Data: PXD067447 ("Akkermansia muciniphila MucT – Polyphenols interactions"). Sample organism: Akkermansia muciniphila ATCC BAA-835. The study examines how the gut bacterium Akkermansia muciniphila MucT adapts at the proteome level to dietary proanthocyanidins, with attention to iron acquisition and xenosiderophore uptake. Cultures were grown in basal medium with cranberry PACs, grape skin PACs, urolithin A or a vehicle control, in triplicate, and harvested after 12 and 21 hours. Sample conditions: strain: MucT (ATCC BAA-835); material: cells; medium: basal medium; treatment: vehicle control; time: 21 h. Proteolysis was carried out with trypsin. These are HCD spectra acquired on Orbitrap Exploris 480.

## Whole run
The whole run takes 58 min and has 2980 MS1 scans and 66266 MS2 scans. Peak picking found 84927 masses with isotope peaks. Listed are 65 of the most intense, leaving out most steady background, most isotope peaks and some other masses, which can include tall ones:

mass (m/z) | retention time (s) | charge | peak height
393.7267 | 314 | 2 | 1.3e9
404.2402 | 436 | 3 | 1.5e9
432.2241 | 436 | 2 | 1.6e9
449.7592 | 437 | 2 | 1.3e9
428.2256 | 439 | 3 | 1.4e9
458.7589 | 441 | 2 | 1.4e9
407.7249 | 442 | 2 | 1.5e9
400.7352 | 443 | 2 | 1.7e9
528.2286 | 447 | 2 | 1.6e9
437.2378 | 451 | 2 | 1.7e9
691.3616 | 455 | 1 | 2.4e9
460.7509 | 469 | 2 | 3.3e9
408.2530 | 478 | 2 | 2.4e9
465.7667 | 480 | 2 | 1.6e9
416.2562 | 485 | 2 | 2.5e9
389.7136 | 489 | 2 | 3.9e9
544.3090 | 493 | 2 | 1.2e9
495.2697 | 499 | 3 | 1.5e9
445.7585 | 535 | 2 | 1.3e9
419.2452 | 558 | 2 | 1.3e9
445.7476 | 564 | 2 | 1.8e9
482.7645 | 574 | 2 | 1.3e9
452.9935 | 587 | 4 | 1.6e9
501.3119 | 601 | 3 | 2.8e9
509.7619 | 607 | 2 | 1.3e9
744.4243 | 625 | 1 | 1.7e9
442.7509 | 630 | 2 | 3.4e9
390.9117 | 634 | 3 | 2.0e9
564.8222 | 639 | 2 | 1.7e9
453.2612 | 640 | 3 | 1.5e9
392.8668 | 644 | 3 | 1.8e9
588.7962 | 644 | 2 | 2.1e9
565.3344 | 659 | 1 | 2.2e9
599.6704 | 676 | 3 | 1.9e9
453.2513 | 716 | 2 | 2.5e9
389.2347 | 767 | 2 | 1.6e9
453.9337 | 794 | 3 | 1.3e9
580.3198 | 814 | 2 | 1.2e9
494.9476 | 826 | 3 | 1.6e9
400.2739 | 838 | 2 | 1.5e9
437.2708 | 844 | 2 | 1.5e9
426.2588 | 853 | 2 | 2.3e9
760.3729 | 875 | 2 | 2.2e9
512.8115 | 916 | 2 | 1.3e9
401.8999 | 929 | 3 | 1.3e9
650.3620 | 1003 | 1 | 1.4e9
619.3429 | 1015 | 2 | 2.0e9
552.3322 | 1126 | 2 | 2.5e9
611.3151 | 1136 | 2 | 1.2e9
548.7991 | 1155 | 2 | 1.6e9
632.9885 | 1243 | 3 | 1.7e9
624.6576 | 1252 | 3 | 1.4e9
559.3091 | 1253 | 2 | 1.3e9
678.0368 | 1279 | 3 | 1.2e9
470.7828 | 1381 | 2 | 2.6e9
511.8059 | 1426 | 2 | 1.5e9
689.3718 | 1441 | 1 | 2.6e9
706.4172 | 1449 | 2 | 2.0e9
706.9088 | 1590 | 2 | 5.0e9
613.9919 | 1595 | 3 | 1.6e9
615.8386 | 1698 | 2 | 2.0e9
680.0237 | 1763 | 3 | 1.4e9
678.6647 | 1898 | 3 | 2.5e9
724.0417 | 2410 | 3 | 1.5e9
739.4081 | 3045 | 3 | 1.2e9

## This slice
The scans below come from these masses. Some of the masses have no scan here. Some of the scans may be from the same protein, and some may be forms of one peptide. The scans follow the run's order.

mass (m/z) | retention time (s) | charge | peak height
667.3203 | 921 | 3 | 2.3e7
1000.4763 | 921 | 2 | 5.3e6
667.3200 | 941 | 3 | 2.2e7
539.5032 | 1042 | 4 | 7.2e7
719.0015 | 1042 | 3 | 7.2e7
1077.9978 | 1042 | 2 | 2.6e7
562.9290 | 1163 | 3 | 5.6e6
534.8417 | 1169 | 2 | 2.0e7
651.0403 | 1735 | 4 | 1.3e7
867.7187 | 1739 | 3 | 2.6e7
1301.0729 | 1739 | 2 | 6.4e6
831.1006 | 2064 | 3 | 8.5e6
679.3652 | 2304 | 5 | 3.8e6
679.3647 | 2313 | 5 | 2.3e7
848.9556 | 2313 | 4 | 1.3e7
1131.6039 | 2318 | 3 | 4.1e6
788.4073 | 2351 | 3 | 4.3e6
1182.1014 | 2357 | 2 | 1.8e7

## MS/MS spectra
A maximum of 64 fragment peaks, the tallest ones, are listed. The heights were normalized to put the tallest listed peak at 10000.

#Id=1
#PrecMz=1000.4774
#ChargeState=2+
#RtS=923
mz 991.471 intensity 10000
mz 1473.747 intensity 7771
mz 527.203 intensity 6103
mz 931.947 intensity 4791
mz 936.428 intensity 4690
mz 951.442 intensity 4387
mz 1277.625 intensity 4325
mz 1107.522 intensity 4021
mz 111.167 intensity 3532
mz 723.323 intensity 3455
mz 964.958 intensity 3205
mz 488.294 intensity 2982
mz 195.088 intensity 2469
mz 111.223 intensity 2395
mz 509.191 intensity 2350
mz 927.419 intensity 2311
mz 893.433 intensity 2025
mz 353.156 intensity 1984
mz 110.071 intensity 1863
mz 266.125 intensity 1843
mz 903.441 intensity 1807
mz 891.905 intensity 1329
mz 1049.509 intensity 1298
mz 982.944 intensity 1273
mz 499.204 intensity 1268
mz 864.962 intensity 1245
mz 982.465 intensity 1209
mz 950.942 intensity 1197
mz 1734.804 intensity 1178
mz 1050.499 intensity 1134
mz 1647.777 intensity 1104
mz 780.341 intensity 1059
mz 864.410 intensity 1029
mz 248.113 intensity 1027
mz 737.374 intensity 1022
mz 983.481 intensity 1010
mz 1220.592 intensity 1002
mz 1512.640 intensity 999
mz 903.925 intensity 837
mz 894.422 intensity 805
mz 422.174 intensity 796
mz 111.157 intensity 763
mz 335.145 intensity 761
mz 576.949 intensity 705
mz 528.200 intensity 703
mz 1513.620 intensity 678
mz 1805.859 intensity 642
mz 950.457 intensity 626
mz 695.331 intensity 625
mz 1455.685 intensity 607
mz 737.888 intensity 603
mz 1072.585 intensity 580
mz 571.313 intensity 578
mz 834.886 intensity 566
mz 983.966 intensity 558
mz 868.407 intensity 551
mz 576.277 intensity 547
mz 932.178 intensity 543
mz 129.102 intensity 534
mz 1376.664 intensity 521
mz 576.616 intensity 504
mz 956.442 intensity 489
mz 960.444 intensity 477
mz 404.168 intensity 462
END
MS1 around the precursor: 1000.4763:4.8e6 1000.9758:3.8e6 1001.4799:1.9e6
Interpreted peaks: y4 = 488.294 | y8 = 864.410 | y9 = 951.442 | y10 = 1050.499 | y11 = 1107.522 | y12 = 1220.592 | y13 = 1277.625 | y15 = 1473.747 | y15^2+ = 737.374 | y16 = 1647.777 | y17 = 1734.804 | y18 = 1805.859 | y18^2+ = 903.441 | y19^2+ = 931.947 | b2 = 195.088 | b3 = 266.125 | b4 = 353.156 | b5 = 527.203 | b7 = 723.323 | b8 = 780.341 | b9 = 893.433 | b10 = 950.457 | b11 = 1049.509 | b16 = 1512.640 | b17^2+ = 834.886 | b18^2+ = 891.905 | b19^2+ = 927.419 | y1-18 = 129.102 | y18-18^2+ = 894.422 | b3-18 = 248.113 | b4-18 = 335.145 | b5-18 = 509.191 | a5 = 499.204 | a7 = 695.331 | precursor-18^2+ = 991.471 | H immonium = 110.071
Possible identities: {"HGASC[+71.0371]PVGLGVSCSADRNAK": "90%"}
Source protein: Fumarate hydratase class I (Amuc_2144, B2UPS4)

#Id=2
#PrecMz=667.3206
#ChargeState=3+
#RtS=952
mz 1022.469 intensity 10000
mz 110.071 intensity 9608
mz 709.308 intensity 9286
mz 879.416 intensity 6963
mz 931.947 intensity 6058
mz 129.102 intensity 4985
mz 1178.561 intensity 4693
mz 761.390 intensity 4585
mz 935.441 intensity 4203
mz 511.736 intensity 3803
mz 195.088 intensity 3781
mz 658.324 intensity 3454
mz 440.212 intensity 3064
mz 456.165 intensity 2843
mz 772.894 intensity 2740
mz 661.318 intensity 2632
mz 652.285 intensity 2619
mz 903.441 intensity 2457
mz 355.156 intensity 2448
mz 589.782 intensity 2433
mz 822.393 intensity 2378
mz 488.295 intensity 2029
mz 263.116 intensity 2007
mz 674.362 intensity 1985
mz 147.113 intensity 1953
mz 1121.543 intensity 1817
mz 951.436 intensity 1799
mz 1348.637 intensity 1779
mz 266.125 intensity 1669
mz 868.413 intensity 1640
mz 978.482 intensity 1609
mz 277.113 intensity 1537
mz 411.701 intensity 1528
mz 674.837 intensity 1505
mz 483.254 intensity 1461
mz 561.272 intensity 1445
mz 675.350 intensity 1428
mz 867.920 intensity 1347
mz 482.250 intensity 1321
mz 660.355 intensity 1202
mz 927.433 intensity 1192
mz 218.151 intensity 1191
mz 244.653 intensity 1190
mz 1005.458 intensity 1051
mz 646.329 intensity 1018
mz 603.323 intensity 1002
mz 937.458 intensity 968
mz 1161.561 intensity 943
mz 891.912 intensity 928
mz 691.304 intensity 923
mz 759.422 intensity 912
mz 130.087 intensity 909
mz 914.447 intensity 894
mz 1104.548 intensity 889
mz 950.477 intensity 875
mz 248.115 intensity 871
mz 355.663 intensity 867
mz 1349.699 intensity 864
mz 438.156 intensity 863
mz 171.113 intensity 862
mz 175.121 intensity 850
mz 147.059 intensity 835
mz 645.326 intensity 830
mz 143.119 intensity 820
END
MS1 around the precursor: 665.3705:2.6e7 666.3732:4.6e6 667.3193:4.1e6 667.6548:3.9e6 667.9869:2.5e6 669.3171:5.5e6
The same neutral mass as scan 1, in a different charge state and at about the same time. A modification may sit on another residue here, which would move the fragments between the two sites. Recurring here: scan 1's b2, b3, b18^2+, b19^2+, y4, y18^2+ and y19^2+.
Interpreted peaks: y1 = 147.113 | y2 = 218.151 | y4 = 488.295 | y4^2+ = 244.653 | y5 = 603.323 | y6 = 674.362 | y7 = 761.390 | y8 = 935.441 | y9 = 1022.469 | y9^2+ = 511.736 | y10 = 1121.543 | y10^2+ = 561.272 | y11 = 1178.561 | y11^2+ = 589.782 | y12^2+ = 646.329 | y13^2+ = 674.837 | y15^2+ = 772.894 | y17^2+ = 867.920 | y18^2+ = 903.441 | y19^2+ = 931.947 | b2 = 195.088 | b3 = 266.125 | b5 = 456.165 | b6^2+ = 277.113 | b7 = 652.285 | b8 = 709.308 | b8^2+ = 355.156 | b9 = 822.393 | b9^2+ = 411.701 | b10 = 879.416 | b10^2+ = 440.212 | b11 = 978.482 | b18^2+ = 891.912 | b19^2+ = 927.433 | y1-18 = 129.102 | y1-17 = 130.087 | y9-17 = 1005.458 | b3-18 = 248.115 | b5-18 = 438.156 | b8-18 = 691.304 | precursor-18^3+ = 661.318 | internal GL-28 = 143.119 | internal GL = 171.113 | H immonium = 110.071
Possible identities: {"HGASCPVGLGVSC[+71.0371]SADRNAK": "90%"}
Source protein: Fumarate hydratase class I (Amuc_2144, B2UPS4)

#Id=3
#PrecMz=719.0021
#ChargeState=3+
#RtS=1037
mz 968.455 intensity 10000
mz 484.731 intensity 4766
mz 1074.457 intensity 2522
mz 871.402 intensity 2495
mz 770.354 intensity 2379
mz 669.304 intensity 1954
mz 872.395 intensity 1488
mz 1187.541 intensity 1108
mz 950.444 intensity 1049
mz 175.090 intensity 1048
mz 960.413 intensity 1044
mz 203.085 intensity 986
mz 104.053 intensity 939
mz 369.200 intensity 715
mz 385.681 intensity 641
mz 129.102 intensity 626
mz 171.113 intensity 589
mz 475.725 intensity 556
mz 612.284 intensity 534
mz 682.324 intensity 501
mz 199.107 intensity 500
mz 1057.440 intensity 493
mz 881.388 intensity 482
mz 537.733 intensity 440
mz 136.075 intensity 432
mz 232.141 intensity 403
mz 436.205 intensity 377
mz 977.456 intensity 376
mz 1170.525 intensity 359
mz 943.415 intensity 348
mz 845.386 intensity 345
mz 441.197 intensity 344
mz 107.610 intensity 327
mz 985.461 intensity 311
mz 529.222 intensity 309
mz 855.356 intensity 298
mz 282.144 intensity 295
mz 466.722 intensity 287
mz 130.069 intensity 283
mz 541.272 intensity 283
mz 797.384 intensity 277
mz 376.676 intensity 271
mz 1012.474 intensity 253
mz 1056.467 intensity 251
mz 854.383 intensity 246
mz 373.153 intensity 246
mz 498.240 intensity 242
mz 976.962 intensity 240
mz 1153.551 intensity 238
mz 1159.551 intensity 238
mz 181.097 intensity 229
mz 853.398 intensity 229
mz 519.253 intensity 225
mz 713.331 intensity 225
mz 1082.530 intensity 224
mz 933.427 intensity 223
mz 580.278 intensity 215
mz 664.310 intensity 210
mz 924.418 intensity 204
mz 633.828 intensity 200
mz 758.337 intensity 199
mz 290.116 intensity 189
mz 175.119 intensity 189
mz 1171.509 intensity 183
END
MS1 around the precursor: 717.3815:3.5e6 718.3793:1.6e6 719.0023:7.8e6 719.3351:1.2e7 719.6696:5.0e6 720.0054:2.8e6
Interpreted peaks: y1 = 175.119 | y2 = 232.141 | y3 = 369.200 | y4 = 498.240 | y5 = 612.284 | y6 = 669.304 | y7 = 770.354 | y7^2+ = 385.681 | y8 = 871.402 | y8^2+ = 436.205 | y9 = 968.455 | y9^2+ = 484.731 | y10^2+ = 541.272 | y17^2+ = 976.962 | y18^2+ = 1012.474 | b2 = 203.085 | b3 = 290.116 | b6 = 682.324 | b7 = 845.386 | b8 = 960.413 | b9 = 1074.457 | b9^2+ = 537.733 | b10 = 1187.541 | y7-18^2+ = 376.676 | y8-18 = 853.398 | y8-17 = 854.383 | y9-18 = 950.444 | y9-18^2+ = 475.725 | b4-18 = 373.153 | b6-18 = 664.310 | b9-17 = 1057.440 | b9-17^2+ = 529.222 | b10-17 = 1170.525 | a2 = 175.090 | a10 = 1159.551 | precursor-17^3+ = 713.331 | internal PT-28 = 171.113 | internal PT-18 = 181.097 | internal PT = 199.107 | M immonium = 104.053 | Y immonium = 136.075 | y17^2+ isotope = 977.456
Possible identities: {"MASTKYYDNLPTTGNEHGR": "99%"}
Source protein: Fumarate hydratase class I (Amuc_2144, B2UPS4)

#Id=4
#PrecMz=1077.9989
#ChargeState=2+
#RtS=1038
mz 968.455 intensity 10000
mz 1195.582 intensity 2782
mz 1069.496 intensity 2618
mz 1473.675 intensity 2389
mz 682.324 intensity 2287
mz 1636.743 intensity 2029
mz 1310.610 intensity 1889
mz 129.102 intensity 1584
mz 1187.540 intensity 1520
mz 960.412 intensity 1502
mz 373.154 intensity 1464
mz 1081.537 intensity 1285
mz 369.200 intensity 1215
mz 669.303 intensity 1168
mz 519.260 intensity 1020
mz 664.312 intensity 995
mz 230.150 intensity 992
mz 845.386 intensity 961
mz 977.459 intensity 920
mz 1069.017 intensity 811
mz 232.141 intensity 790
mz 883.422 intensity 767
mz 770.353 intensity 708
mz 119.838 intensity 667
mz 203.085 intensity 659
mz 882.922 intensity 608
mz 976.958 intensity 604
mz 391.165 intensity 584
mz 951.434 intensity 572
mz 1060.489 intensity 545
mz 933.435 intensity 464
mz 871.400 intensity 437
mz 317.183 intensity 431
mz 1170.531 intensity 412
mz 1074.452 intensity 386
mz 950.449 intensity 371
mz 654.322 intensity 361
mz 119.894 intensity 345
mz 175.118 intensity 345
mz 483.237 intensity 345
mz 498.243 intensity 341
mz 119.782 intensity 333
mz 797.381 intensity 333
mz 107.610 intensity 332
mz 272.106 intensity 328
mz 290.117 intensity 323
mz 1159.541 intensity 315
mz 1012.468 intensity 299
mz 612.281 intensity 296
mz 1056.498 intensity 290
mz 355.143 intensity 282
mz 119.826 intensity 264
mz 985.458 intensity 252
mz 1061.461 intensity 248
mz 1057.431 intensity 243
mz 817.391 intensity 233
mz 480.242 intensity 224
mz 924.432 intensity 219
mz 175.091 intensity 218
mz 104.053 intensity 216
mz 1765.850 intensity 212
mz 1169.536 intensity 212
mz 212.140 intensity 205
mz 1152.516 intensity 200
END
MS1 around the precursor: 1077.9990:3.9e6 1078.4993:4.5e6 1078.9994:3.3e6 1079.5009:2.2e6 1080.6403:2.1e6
Same neutral mass as scan 3, at another charge and at about the same time. Shared peaks include scan 3's y4, y5, y6, y7, y8, y9, y17^2+ and y18^2+.
Interpreted peaks: y1 = 175.118 | y2 = 232.141 | y3 = 369.200 | y4 = 498.243 | y5 = 612.281 | y6 = 669.303 | y7 = 770.353 | y8 = 871.400 | y9 = 968.455 | y10 = 1081.537 | y11 = 1195.582 | y12 = 1310.610 | y13 = 1473.675 | y14 = 1636.743 | y15^2+ = 882.922 | y16^2+ = 933.435 | y17^2+ = 976.958 | y18^2+ = 1012.468 | b2 = 203.085 | b3 = 290.117 | b4 = 391.165 | b5 = 519.260 | b6 = 682.324 | b7 = 845.386 | b8 = 960.412 | b9 = 1074.452 | b10 = 1187.540 | y9-18 = 950.449 | y9-17 = 951.434 | y16-18^2+ = 924.432 | b3-18 = 272.106 | b4-18 = 373.154 | b6-18 = 664.312 | b9-17 = 1057.431 | b10-18 = 1169.536 | a2 = 175.091 | a7 = 817.391 | a10 = 1159.541 | internal TK-18 = 212.140 | internal TK = 230.150 | internal STK = 317.183 | internal STKY = 480.242 | M immonium = 104.053 | y15^2+ isotope = 883.422 | y17^2+ isotope = 977.459
Possible identities: {"MASTKYYDNLPTTGNEHGR": "99%"}
Source protein: Fumarate hydratase class I (Amuc_2144, B2UPS4)

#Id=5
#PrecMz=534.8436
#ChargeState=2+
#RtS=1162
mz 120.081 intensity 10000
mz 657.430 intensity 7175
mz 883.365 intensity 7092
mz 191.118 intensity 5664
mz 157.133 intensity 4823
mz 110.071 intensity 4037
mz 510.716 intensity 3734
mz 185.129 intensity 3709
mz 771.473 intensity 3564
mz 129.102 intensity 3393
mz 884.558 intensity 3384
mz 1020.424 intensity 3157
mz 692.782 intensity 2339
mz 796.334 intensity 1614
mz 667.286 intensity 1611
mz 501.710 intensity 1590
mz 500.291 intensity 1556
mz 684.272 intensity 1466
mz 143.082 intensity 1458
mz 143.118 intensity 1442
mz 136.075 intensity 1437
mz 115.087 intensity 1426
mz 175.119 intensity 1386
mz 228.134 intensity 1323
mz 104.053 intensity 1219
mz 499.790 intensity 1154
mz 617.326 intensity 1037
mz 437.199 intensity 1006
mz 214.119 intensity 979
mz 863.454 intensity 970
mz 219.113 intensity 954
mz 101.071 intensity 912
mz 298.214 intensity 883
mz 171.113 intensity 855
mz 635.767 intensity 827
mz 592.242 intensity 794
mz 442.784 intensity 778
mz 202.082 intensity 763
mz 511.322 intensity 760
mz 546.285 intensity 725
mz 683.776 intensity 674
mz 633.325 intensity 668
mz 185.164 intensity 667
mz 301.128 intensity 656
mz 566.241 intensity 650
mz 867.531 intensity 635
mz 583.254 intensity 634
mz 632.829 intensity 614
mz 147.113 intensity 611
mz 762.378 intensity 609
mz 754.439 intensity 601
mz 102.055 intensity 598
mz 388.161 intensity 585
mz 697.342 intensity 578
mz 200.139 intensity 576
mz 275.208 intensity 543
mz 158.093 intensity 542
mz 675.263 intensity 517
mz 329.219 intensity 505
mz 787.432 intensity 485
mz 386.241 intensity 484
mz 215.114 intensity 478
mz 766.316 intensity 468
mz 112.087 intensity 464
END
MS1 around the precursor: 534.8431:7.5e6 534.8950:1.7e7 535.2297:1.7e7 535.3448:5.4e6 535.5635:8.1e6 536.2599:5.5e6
Interpreted peaks: y1 = 147.113 | y2 = 275.208 | y6 = 657.430 | y6^2+ = 329.219 | y7 = 771.473 | y7^2+ = 386.241 | y8 = 884.558 | y8^2+ = 442.784 | b2 = 185.129 | b3 = 298.214 | y1-18 = 129.102 | y8-17 = 867.531 | a2 = 157.133 | internal PATLK = 511.322
Possible identities: {"ALLNPATLKK": "99%"}
Source protein: Fumarate hydratase class I (Amuc_2144, B2UPS4)
Looks chimeric with: AFNSYHSETEMMR (3+, m/z 534.90): y1 = 175.119 | b2 = 219.113 | y3 = 437.199 | y4 = 566.241 | b5 = 583.254 | y5 = 667.286 | y6 = 796.334 | y7 = 883.365 | y8 = 1020.424

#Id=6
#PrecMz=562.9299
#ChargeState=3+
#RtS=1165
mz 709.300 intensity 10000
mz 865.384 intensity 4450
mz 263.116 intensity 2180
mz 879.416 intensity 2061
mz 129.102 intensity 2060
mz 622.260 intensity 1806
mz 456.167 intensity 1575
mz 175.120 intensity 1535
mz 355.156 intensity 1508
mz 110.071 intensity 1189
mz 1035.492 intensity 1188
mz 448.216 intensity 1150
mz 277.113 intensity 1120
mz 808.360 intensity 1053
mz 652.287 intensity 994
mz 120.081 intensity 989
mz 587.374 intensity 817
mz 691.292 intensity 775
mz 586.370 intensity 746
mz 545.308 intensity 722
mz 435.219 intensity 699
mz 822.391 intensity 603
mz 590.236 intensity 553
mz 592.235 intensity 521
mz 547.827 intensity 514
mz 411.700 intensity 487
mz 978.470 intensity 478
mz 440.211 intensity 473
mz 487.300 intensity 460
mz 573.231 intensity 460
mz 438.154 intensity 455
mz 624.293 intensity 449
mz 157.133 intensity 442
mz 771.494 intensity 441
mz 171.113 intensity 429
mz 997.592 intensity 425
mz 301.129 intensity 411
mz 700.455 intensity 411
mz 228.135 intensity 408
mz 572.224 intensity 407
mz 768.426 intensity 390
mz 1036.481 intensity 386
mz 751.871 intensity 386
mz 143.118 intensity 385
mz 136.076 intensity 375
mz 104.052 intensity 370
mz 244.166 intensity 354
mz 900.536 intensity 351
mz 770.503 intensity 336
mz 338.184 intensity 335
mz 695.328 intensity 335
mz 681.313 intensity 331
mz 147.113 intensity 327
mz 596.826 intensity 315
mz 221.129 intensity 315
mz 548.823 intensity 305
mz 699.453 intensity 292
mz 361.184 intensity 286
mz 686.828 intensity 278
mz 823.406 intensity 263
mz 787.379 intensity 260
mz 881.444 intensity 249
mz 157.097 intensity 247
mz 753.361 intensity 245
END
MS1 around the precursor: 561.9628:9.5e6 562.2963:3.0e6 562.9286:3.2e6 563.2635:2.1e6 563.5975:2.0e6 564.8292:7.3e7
Compared with scan 2, this peptide measures about 313.17 Da lighter. The peaks in common include scan 2's b7, b8, b8^2+, b9, b9^2+, b10, b10^2+ and b11. Moved by the same mass: scan 2's y4 to 175.120 (y1 here), y6 to 361.184 (y3 here), y7 to 448.216 (y4 here), y8 to 622.260 (y5 here), y10 to 808.360 (y7 here).
Interpreted peaks: y1 = 175.120 | y3 = 361.184 | y4 = 448.216 | y5 = 622.260 | y7 = 808.360 | y8 = 865.384 | y10 = 1035.492 | b5 = 456.167 | b6^2+ = 277.113 | b7 = 652.287 | b8 = 709.300 | b8^2+ = 355.156 | b9 = 822.391 | b9^2+ = 411.700 | b10 = 879.416 | b10^2+ = 440.211 | b11 = 978.470 | b5-18 = 438.154 | b8-18 = 691.292 | a7 = 624.293 | a8 = 681.313 | internal VG-28 = 129.102 | internal GL-28 = 143.118 | internal VG = 157.097 | internal GL = 171.113 | internal GLG = 228.135 | H immonium = 110.071
Possible identities: {"HGASCPVGLGVSC[+71.0371]SADR": "90%"}
Source protein: Fumarate hydratase class I (Amuc_2144, B2UPS4)

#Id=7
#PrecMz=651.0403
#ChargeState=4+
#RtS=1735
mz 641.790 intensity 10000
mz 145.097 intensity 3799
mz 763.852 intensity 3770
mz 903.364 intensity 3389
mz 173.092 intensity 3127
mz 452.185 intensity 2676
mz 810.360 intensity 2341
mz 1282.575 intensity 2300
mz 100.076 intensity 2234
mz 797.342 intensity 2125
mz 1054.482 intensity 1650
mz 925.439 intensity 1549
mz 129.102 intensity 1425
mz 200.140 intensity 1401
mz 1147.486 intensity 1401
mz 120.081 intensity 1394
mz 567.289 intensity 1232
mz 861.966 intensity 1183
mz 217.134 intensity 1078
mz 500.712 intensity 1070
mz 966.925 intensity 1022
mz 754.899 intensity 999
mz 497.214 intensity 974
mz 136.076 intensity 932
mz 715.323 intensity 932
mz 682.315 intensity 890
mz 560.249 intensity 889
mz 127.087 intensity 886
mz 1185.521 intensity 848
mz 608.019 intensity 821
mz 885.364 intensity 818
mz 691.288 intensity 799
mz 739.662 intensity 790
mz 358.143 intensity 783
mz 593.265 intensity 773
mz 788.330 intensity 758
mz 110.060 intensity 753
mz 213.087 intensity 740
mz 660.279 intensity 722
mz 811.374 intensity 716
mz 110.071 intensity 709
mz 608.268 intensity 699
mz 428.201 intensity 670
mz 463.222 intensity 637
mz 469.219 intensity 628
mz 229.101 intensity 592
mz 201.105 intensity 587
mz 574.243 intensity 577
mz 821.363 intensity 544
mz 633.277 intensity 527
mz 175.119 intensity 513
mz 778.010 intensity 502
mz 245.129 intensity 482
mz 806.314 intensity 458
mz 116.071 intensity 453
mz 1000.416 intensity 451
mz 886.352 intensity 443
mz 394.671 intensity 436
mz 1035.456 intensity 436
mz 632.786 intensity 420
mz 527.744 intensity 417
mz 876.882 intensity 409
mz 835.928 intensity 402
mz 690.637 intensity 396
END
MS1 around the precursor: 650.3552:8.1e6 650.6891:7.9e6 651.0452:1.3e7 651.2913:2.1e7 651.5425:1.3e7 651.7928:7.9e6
Interpreted peaks: y1 = 175.119 | y4 = 567.289 | y5 = 682.315 | y6 = 797.342 | y7 = 925.439 | y7^2+ = 463.222 | y8 = 1054.482 | y8^2+ = 527.744 | y9 = 1185.521 | y9^2+ = 593.265 | y10 = 1282.575 | y10^2+ = 641.790 | y10^3+ = 428.201 | y11^2+ = 715.323 | y12^2+ = 763.852 | y13^2+ = 821.363 | y15^2+ = 966.925 | y16^2+ = 1035.456 | y16^3+ = 690.637 | y17^3+ = 739.662 | y18^3+ = 778.010 | y19^3+ = 810.360 | y19^4+ = 608.019 | b2 = 173.092 | y10-18^2+ = 632.786 | y10-17^2+ = 633.277 | y14-17^2+ = 876.882 | a2 = 145.097 | internal PM-28 = 201.105 | internal PD = 213.087 | internal PF-28 = 217.134 | internal PM = 229.101 | internal PF = 245.129 | internal PME = 358.143 | internal PDFH = 497.214 | internal PDFHY = 660.279 | H immonium = 110.071 | F immonium = 120.081 | Y immonium = 136.076 | y19^4+ isotope = 608.268
Possible identities: {"ATPDFHYQDPFPMEKDDTQYR": "99%"}
Source protein: Fumarate hydratase class I (Amuc_2144, B2UPS4)

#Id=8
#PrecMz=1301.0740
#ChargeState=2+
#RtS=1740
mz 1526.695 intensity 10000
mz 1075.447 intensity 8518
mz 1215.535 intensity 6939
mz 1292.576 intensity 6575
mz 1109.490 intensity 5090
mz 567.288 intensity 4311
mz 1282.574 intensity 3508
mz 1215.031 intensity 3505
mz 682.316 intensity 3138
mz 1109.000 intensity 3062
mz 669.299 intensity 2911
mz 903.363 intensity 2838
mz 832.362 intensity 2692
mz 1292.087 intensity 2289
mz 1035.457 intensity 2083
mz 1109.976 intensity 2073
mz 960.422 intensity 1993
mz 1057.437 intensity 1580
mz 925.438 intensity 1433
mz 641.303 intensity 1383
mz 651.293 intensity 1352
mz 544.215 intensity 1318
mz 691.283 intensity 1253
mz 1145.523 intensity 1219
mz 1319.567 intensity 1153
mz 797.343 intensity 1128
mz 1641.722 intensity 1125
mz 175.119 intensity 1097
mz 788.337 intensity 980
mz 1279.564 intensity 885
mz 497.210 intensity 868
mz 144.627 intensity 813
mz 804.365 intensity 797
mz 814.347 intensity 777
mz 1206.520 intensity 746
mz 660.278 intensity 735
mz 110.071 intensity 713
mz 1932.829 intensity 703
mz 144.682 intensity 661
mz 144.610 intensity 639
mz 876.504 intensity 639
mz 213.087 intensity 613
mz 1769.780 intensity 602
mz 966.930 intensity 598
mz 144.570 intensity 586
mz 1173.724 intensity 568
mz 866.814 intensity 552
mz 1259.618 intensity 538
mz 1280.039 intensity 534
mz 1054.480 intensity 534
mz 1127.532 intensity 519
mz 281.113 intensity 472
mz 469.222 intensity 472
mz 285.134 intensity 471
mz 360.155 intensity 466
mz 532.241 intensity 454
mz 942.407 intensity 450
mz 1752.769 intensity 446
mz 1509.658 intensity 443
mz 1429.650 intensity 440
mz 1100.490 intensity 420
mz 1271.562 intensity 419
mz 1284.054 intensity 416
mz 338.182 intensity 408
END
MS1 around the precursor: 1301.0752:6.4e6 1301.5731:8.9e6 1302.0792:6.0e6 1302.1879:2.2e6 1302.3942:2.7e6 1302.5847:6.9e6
Same neutral mass as scan 7, in a different charge state and at about the same time. Shared peaks include that scan's y4, y5, y6, y7, y8, y10, y15^2+ and y16^2+.
Interpreted peaks: y1 = 175.119 | y2 = 338.182 | y4 = 567.288 | y5 = 682.316 | y6 = 797.343 | y7 = 925.438 | y8 = 1054.480 | y10 = 1282.574 | y11 = 1429.650 | y12 = 1526.695 | y13 = 1641.722 | y14 = 1769.780 | y15 = 1932.829 | y15^2+ = 966.930 | y16^2+ = 1035.457 | y19^2+ = 1215.031 | b5 = 532.241 | b6 = 669.299 | b7 = 832.362 | b8 = 960.422 | b9 = 1075.447 | b11 = 1319.567 | y12-17 = 1509.658 | y14-17 = 1752.769 | y19-17^2+ = 1206.520 | b6-18 = 651.293 | b7-18 = 814.347 | b8-18 = 942.407 | b9-18 = 1057.437 | a6 = 641.303 | a7 = 804.365 | internal PD = 213.087 | internal FH = 285.134 | internal PDF = 360.155 | internal HYQD = 544.215 | internal PDFHY = 660.278 | internal PDFHYQ = 788.337 | H immonium = 110.071 | y19^2+ isotope = 1215.535
Possible identities: {"ATPDFHYQDPFPMEKDDTQYR": "99%"}
Source protein: Fumarate hydratase class I (Amuc_2144, B2UPS4)

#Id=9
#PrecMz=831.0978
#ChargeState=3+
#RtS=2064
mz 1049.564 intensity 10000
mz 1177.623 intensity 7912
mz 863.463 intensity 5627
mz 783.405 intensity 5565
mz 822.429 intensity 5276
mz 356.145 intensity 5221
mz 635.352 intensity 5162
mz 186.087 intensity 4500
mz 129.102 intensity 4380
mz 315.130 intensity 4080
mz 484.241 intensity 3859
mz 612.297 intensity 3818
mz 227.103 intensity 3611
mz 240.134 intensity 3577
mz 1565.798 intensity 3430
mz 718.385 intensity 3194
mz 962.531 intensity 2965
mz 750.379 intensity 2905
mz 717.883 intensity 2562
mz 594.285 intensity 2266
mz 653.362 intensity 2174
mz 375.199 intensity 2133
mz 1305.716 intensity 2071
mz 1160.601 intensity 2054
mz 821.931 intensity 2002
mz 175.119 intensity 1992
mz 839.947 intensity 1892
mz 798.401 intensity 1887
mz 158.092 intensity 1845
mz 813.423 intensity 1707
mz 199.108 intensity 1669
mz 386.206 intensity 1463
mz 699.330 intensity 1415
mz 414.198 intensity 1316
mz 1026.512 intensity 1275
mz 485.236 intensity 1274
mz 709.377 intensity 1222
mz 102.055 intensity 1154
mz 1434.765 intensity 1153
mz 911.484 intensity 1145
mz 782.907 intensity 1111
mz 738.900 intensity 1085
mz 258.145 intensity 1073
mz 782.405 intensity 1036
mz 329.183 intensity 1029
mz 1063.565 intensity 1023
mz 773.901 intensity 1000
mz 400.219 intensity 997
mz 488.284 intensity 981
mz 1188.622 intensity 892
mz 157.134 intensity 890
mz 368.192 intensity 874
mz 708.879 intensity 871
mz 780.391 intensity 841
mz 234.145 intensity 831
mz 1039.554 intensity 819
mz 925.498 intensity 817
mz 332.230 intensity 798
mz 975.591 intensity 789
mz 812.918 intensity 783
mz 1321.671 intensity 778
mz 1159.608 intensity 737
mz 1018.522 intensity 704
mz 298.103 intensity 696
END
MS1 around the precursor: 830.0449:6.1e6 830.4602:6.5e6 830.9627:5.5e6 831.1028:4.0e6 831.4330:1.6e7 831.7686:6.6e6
Interpreted peaks: y3 = 332.230 | y10 = 975.591 | y13 = 1321.671 | y15 = 1565.798 | y15^2+ = 783.405 | y16^2+ = 839.947 | y21^2+ = 1039.554 | b2 = 186.087 | b3 = 315.130 | b4 = 414.198 | b5 = 485.236 | y1-18 = 129.102 | b3-17 = 298.103 | a2 = 158.092 | a4 = 386.206 | internal VAS-18 = 240.134 | internal VAS = 258.145 | internal VASA = 329.183 | E immonium = 102.055
Possible identities: {"NAEVASAGILPFCQDTGTATIVGKK": "90%"}
Source protein: Fumarate hydratase class I (Amuc_2144, B2UPS4)

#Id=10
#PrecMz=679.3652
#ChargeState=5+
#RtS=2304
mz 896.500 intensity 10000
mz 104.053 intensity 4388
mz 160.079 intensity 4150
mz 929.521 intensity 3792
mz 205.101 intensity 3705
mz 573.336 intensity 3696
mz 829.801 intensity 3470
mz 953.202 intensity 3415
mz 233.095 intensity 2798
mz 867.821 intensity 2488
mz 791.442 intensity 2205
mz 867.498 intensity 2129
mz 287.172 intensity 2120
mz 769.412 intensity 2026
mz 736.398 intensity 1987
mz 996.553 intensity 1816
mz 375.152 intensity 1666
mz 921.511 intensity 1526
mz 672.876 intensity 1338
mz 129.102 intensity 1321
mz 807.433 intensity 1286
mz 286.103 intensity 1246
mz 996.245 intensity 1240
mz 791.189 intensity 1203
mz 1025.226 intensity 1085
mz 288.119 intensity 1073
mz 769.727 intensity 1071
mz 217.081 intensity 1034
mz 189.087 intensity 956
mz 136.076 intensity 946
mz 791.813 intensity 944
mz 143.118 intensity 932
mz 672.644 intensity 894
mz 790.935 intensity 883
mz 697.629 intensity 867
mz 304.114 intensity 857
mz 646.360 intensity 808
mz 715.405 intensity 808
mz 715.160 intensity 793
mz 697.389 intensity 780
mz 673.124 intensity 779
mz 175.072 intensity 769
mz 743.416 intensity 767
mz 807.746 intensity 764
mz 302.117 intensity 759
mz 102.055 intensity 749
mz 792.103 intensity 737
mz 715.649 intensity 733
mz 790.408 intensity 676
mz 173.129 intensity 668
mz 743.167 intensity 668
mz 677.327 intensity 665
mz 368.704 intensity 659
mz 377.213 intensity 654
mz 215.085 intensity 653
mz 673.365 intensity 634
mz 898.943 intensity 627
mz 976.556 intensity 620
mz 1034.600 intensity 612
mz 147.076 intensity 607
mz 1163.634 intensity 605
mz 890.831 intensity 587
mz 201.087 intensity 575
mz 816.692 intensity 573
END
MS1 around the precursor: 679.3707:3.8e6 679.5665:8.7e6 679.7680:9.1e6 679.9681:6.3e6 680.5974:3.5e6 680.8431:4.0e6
Interpreted peaks: y3 = 377.213 | y5 = 573.336 | y5^2+ = 287.172 | y6 = 736.398 | y6^2+ = 368.704 | y8 = 921.511 | y9 = 1034.600 | y10 = 1163.634 | y20^3+ = 791.442 | y21^3+ = 829.801 | y22^3+ = 867.498 | y23^3+ = 896.500 | y24^3+ = 929.521 | y25^3+ = 953.202 | y27^3+ = 1025.226 | b2 = 233.095 | b2-18 = 215.085 | b3-18 = 302.117 | a2 = 205.101 | internal SS-28 = 147.076 | internal SS = 175.072 | internal TS = 189.087 | internal EA = 201.087 | internal SE = 217.081 | internal SSE-18 = 286.103 | internal SEA = 288.119 | internal SSE = 304.114 | internal SSEA = 375.152 | E immonium = 102.055 | M immonium = 104.053 | Y immonium = 136.076
Possible identities: {"MTSSEAVSIDLNRPMKEVLKELGKYPVTTR": "99%"}
Source protein: Fumarate hydratase class I (Amuc_2144, B2UPS4)

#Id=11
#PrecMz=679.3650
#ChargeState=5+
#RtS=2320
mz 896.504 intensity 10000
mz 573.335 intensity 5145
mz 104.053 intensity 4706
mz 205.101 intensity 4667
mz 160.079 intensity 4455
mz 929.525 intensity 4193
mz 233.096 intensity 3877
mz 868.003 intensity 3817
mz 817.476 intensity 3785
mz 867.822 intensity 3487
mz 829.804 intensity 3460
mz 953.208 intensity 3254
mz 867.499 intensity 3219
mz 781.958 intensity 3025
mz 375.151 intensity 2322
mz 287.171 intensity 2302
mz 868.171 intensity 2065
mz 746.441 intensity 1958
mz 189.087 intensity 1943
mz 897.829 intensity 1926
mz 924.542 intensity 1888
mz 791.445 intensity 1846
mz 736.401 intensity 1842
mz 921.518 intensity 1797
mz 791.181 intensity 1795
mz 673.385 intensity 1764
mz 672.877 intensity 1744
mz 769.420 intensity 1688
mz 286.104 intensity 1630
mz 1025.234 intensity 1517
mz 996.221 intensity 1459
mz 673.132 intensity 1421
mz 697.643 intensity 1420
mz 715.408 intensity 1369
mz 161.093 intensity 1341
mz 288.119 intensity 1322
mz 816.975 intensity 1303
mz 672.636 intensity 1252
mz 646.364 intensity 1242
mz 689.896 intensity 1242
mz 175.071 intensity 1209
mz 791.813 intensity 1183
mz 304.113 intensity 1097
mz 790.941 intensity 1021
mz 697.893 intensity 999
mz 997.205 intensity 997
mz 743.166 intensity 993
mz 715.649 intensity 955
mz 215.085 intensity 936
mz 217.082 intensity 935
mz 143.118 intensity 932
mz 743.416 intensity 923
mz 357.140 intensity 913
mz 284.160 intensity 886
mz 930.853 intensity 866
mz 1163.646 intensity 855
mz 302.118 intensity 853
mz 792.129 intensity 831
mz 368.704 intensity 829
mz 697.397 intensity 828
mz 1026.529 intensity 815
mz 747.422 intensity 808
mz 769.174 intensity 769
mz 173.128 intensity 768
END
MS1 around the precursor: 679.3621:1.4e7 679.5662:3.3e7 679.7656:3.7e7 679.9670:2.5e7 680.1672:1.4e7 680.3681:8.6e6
Same precursor as scan 10 and at about the same time. Recurring here: scan 10's y10, y20^3+, y21^3+, y22^3+, y23^3+, y24^3+, y25^3+ and y27^3+.
Interpreted peaks: y5 = 573.335 | y5^2+ = 287.171 | y6 = 736.401 | y6^2+ = 368.704 | y8 = 921.518 | y10 = 1163.646 | y14^2+ = 816.975 | y20^3+ = 791.445 | y21^3+ = 829.804 | y22^3+ = 867.499 | y23^3+ = 896.504 | y24^3+ = 929.525 | y25^3+ = 953.208 | y26^3+ = 996.221 | y27^3+ = 1025.234 | b2 = 233.096 | b2-18 = 215.085 | b3-18 = 302.118 | a2 = 205.101 | internal TS-28 = 161.093 | internal SS = 175.071 | internal TS = 189.087 | internal SE = 217.082 | internal SSE-18 = 286.104 | internal SEA = 288.119 | internal SSE = 304.113 | internal SSEA = 375.151 | M immonium = 104.053
Possible identities: {"MTSSEAVSIDLNRPMKEVLKELGKYPVTTR": "99%"}
Source protein: Fumarate hydratase class I (Amuc_2144, B2UPS4)

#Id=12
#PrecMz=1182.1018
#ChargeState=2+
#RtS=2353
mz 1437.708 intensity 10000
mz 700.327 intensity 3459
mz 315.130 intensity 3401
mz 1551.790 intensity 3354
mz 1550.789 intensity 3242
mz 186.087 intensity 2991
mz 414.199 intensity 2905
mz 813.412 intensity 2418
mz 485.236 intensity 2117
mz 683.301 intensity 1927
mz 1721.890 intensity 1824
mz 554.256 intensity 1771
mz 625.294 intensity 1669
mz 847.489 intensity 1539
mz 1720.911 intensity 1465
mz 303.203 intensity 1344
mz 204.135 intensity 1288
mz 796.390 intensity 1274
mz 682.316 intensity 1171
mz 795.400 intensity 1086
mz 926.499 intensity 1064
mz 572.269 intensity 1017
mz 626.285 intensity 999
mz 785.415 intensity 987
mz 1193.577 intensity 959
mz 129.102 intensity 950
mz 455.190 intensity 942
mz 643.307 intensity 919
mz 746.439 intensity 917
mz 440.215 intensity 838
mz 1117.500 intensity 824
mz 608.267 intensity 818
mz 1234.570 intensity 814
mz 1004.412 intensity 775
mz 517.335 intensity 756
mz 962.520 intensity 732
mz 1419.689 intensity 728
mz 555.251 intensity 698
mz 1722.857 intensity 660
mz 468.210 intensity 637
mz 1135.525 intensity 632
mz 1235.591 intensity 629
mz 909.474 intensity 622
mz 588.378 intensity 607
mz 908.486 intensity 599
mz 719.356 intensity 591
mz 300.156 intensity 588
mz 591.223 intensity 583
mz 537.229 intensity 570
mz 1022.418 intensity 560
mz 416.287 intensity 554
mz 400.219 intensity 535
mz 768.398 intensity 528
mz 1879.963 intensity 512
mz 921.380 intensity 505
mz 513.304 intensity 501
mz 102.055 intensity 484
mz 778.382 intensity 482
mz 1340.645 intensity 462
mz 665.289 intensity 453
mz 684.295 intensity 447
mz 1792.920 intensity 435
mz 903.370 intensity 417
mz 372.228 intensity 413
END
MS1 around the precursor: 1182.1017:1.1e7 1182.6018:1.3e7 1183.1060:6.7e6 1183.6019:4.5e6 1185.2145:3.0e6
Relative to scan 9, this peptide measures about 128.08 Da lighter. Shared peaks include that scan's b2, b3, b4 and b5. Moved by the same mass, divided by the ion's charge: scan 9's y10 to 847.489 (y9 here), y13 to 1193.577 (y12 here), y15 to 1437.708 (y14 here), y15^2+ to 719.356 (y14^2+ here).
Interpreted peaks: y2 = 204.135 | y3 = 303.203 | y4 = 416.287 | y5 = 517.335 | y6 = 588.378 | y8 = 746.439 | y9 = 847.489 | y10 = 962.520 | y12 = 1193.577 | y13 = 1340.645 | y14 = 1437.708 | y14^2+ = 719.356 | y15 = 1550.789 | y17 = 1720.911 | b2 = 186.087 | b3 = 315.130 | b4 = 414.199 | b5 = 485.236 | b6 = 572.269 | b7 = 643.307 | b8 = 700.327 | b9 = 813.412 | b10 = 926.499 | y1-18 = 129.102 | y14-18 = 1419.689 | b5-17 = 468.210 | b6-18 = 554.256 | b7-18 = 625.294 | b7-17 = 626.285 | b8-18 = 682.316 | b8-17 = 683.301 | b9-18 = 795.400 | b9-17 = 796.390 | b10-18 = 908.486 | b10-17 = 909.474 | a9 = 785.415 | internal AEV = 300.156 | internal PFCQD = 591.223 | E immonium = 102.055 | y15 isotope = 1551.790
Possible identities: {"NAEVASAGILPFCQDTGTATIVGK": "99%"}
Source protein: Fumarate hydratase class I (Amuc_2144, B2UPS4)

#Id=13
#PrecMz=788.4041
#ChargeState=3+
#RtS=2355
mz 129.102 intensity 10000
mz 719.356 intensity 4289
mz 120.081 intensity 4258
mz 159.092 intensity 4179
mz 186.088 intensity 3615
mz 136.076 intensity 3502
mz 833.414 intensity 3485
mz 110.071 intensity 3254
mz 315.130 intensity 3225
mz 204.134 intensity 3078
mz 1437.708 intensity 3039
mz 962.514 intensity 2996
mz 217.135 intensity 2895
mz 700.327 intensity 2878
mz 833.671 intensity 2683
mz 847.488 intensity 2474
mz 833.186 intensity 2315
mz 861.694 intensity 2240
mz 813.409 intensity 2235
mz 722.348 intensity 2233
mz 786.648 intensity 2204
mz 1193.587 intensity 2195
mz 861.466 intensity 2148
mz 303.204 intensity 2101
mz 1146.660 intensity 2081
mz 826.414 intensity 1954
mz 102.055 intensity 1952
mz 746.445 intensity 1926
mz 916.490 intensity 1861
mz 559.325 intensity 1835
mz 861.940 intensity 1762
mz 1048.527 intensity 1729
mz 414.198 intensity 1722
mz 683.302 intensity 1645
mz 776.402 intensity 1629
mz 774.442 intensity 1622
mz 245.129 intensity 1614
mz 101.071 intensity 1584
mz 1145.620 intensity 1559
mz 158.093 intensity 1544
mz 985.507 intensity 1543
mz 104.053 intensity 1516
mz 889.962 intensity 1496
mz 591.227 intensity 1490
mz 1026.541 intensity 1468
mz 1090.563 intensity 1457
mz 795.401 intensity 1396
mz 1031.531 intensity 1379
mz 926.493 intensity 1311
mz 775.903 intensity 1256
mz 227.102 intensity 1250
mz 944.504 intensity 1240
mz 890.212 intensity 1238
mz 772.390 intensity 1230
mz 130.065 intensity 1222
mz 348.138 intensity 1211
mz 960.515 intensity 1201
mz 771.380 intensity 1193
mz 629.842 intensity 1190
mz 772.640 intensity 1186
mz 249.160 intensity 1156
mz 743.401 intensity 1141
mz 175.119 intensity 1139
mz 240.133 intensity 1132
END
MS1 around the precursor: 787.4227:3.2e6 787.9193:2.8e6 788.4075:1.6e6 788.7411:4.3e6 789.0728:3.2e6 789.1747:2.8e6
The same neutral mass as scan 12, at another charge and at about the same time. The peaks in common include that scan's y2, y3, y8, y9, y10, y12, y14 and y14^2+.
Interpreted peaks: y2 = 204.134 | y3 = 303.204 | y8 = 746.445 | y9 = 847.488 | y10 = 962.514 | y11 = 1090.563 | y12 = 1193.587 | y14 = 1437.708 | y14^2+ = 719.356 | y15^2+ = 775.903 | b2 = 186.088 | b3 = 315.130 | b4 = 414.198 | b8 = 700.327 | b9 = 813.409 | b10 = 926.493 | y1-18 = 129.102 | y10-18 = 944.504 | b8-17 = 683.302 | b9-18 = 795.401 | a2 = 158.093 | internal PFC = 348.138 | internal PFCQD = 591.227 | Q immonium = 101.071 | E immonium = 102.055 | F immonium = 120.081 | y15^2+ isotope = 776.402
Possible identities: {"NAEVASAGILPFCQDTGTATIVGK": "99%"}
Source protein: Fumarate hydratase class I (Amuc_2144, B2UPS4)

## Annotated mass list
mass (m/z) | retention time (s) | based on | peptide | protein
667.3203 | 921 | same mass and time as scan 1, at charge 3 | HGASC[+71.0371]PVGLGVSCSADRNAK | Fumarate hydratase class I (B2UPS4)
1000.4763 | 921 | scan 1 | HGASC[+71.0371]PVGLGVSCSADRNAK | Fumarate hydratase class I (B2UPS4)
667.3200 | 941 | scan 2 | HGASCPVGLGVSC[+71.0371]SADRNAK | Fumarate hydratase class I (B2UPS4)
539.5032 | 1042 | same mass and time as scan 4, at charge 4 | MASTKYYDNLPTTGNEHGR | Fumarate hydratase class I (B2UPS4)
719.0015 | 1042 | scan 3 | MASTKYYDNLPTTGNEHGR | Fumarate hydratase class I (B2UPS4)
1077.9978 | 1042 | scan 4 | MASTKYYDNLPTTGNEHGR | Fumarate hydratase class I (B2UPS4)
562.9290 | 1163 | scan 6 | HGASCPVGLGVSC[+71.0371]SADR | Fumarate hydratase class I (B2UPS4)
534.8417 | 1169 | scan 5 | ALLNPATLKK | Fumarate hydratase class I (B2UPS4)
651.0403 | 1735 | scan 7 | ATPDFHYQDPFPMEKDDTQYR | Fumarate hydratase class I (B2UPS4)
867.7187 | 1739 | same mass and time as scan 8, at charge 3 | ATPDFHYQDPFPMEKDDTQYR | Fumarate hydratase class I (B2UPS4)
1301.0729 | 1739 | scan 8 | ATPDFHYQDPFPMEKDDTQYR | Fumarate hydratase class I (B2UPS4)
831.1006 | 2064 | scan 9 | NAEVASAGILPFCQDTGTATIVGKK | Fumarate hydratase class I (B2UPS4)
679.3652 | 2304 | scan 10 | MTSSEAVSIDLNRPMKEVLKELGKYPVTTR | Fumarate hydratase class I (B2UPS4)
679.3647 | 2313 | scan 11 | MTSSEAVSIDLNRPMKEVLKELGKYPVTTR | Fumarate hydratase class I (B2UPS4)
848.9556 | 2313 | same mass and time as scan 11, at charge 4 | MTSSEAVSIDLNRPMKEVLKELGKYPVTTR | Fumarate hydratase class I (B2UPS4)
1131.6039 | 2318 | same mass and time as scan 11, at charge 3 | MTSSEAVSIDLNRPMKEVLKELGKYPVTTR | Fumarate hydratase class I (B2UPS4)
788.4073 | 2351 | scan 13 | NAEVASAGILPFCQDTGTATIVGK | Fumarate hydratase class I (B2UPS4)
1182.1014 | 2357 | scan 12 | NAEVASAGILPFCQDTGTATIVGK | Fumarate hydratase class I (B2UPS4)

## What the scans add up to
- Scans 1, 2, 3, 4, 5, 6, 7, 8, 9, 10, 11, 12 and 13: 8 peptides of Fumarate hydratase class I (Amuc_2144, B2UPS4). These scans cover residues 2-22, 93-117, 201-210, 247-265, 306-325 and 352-381 of its 548 residues.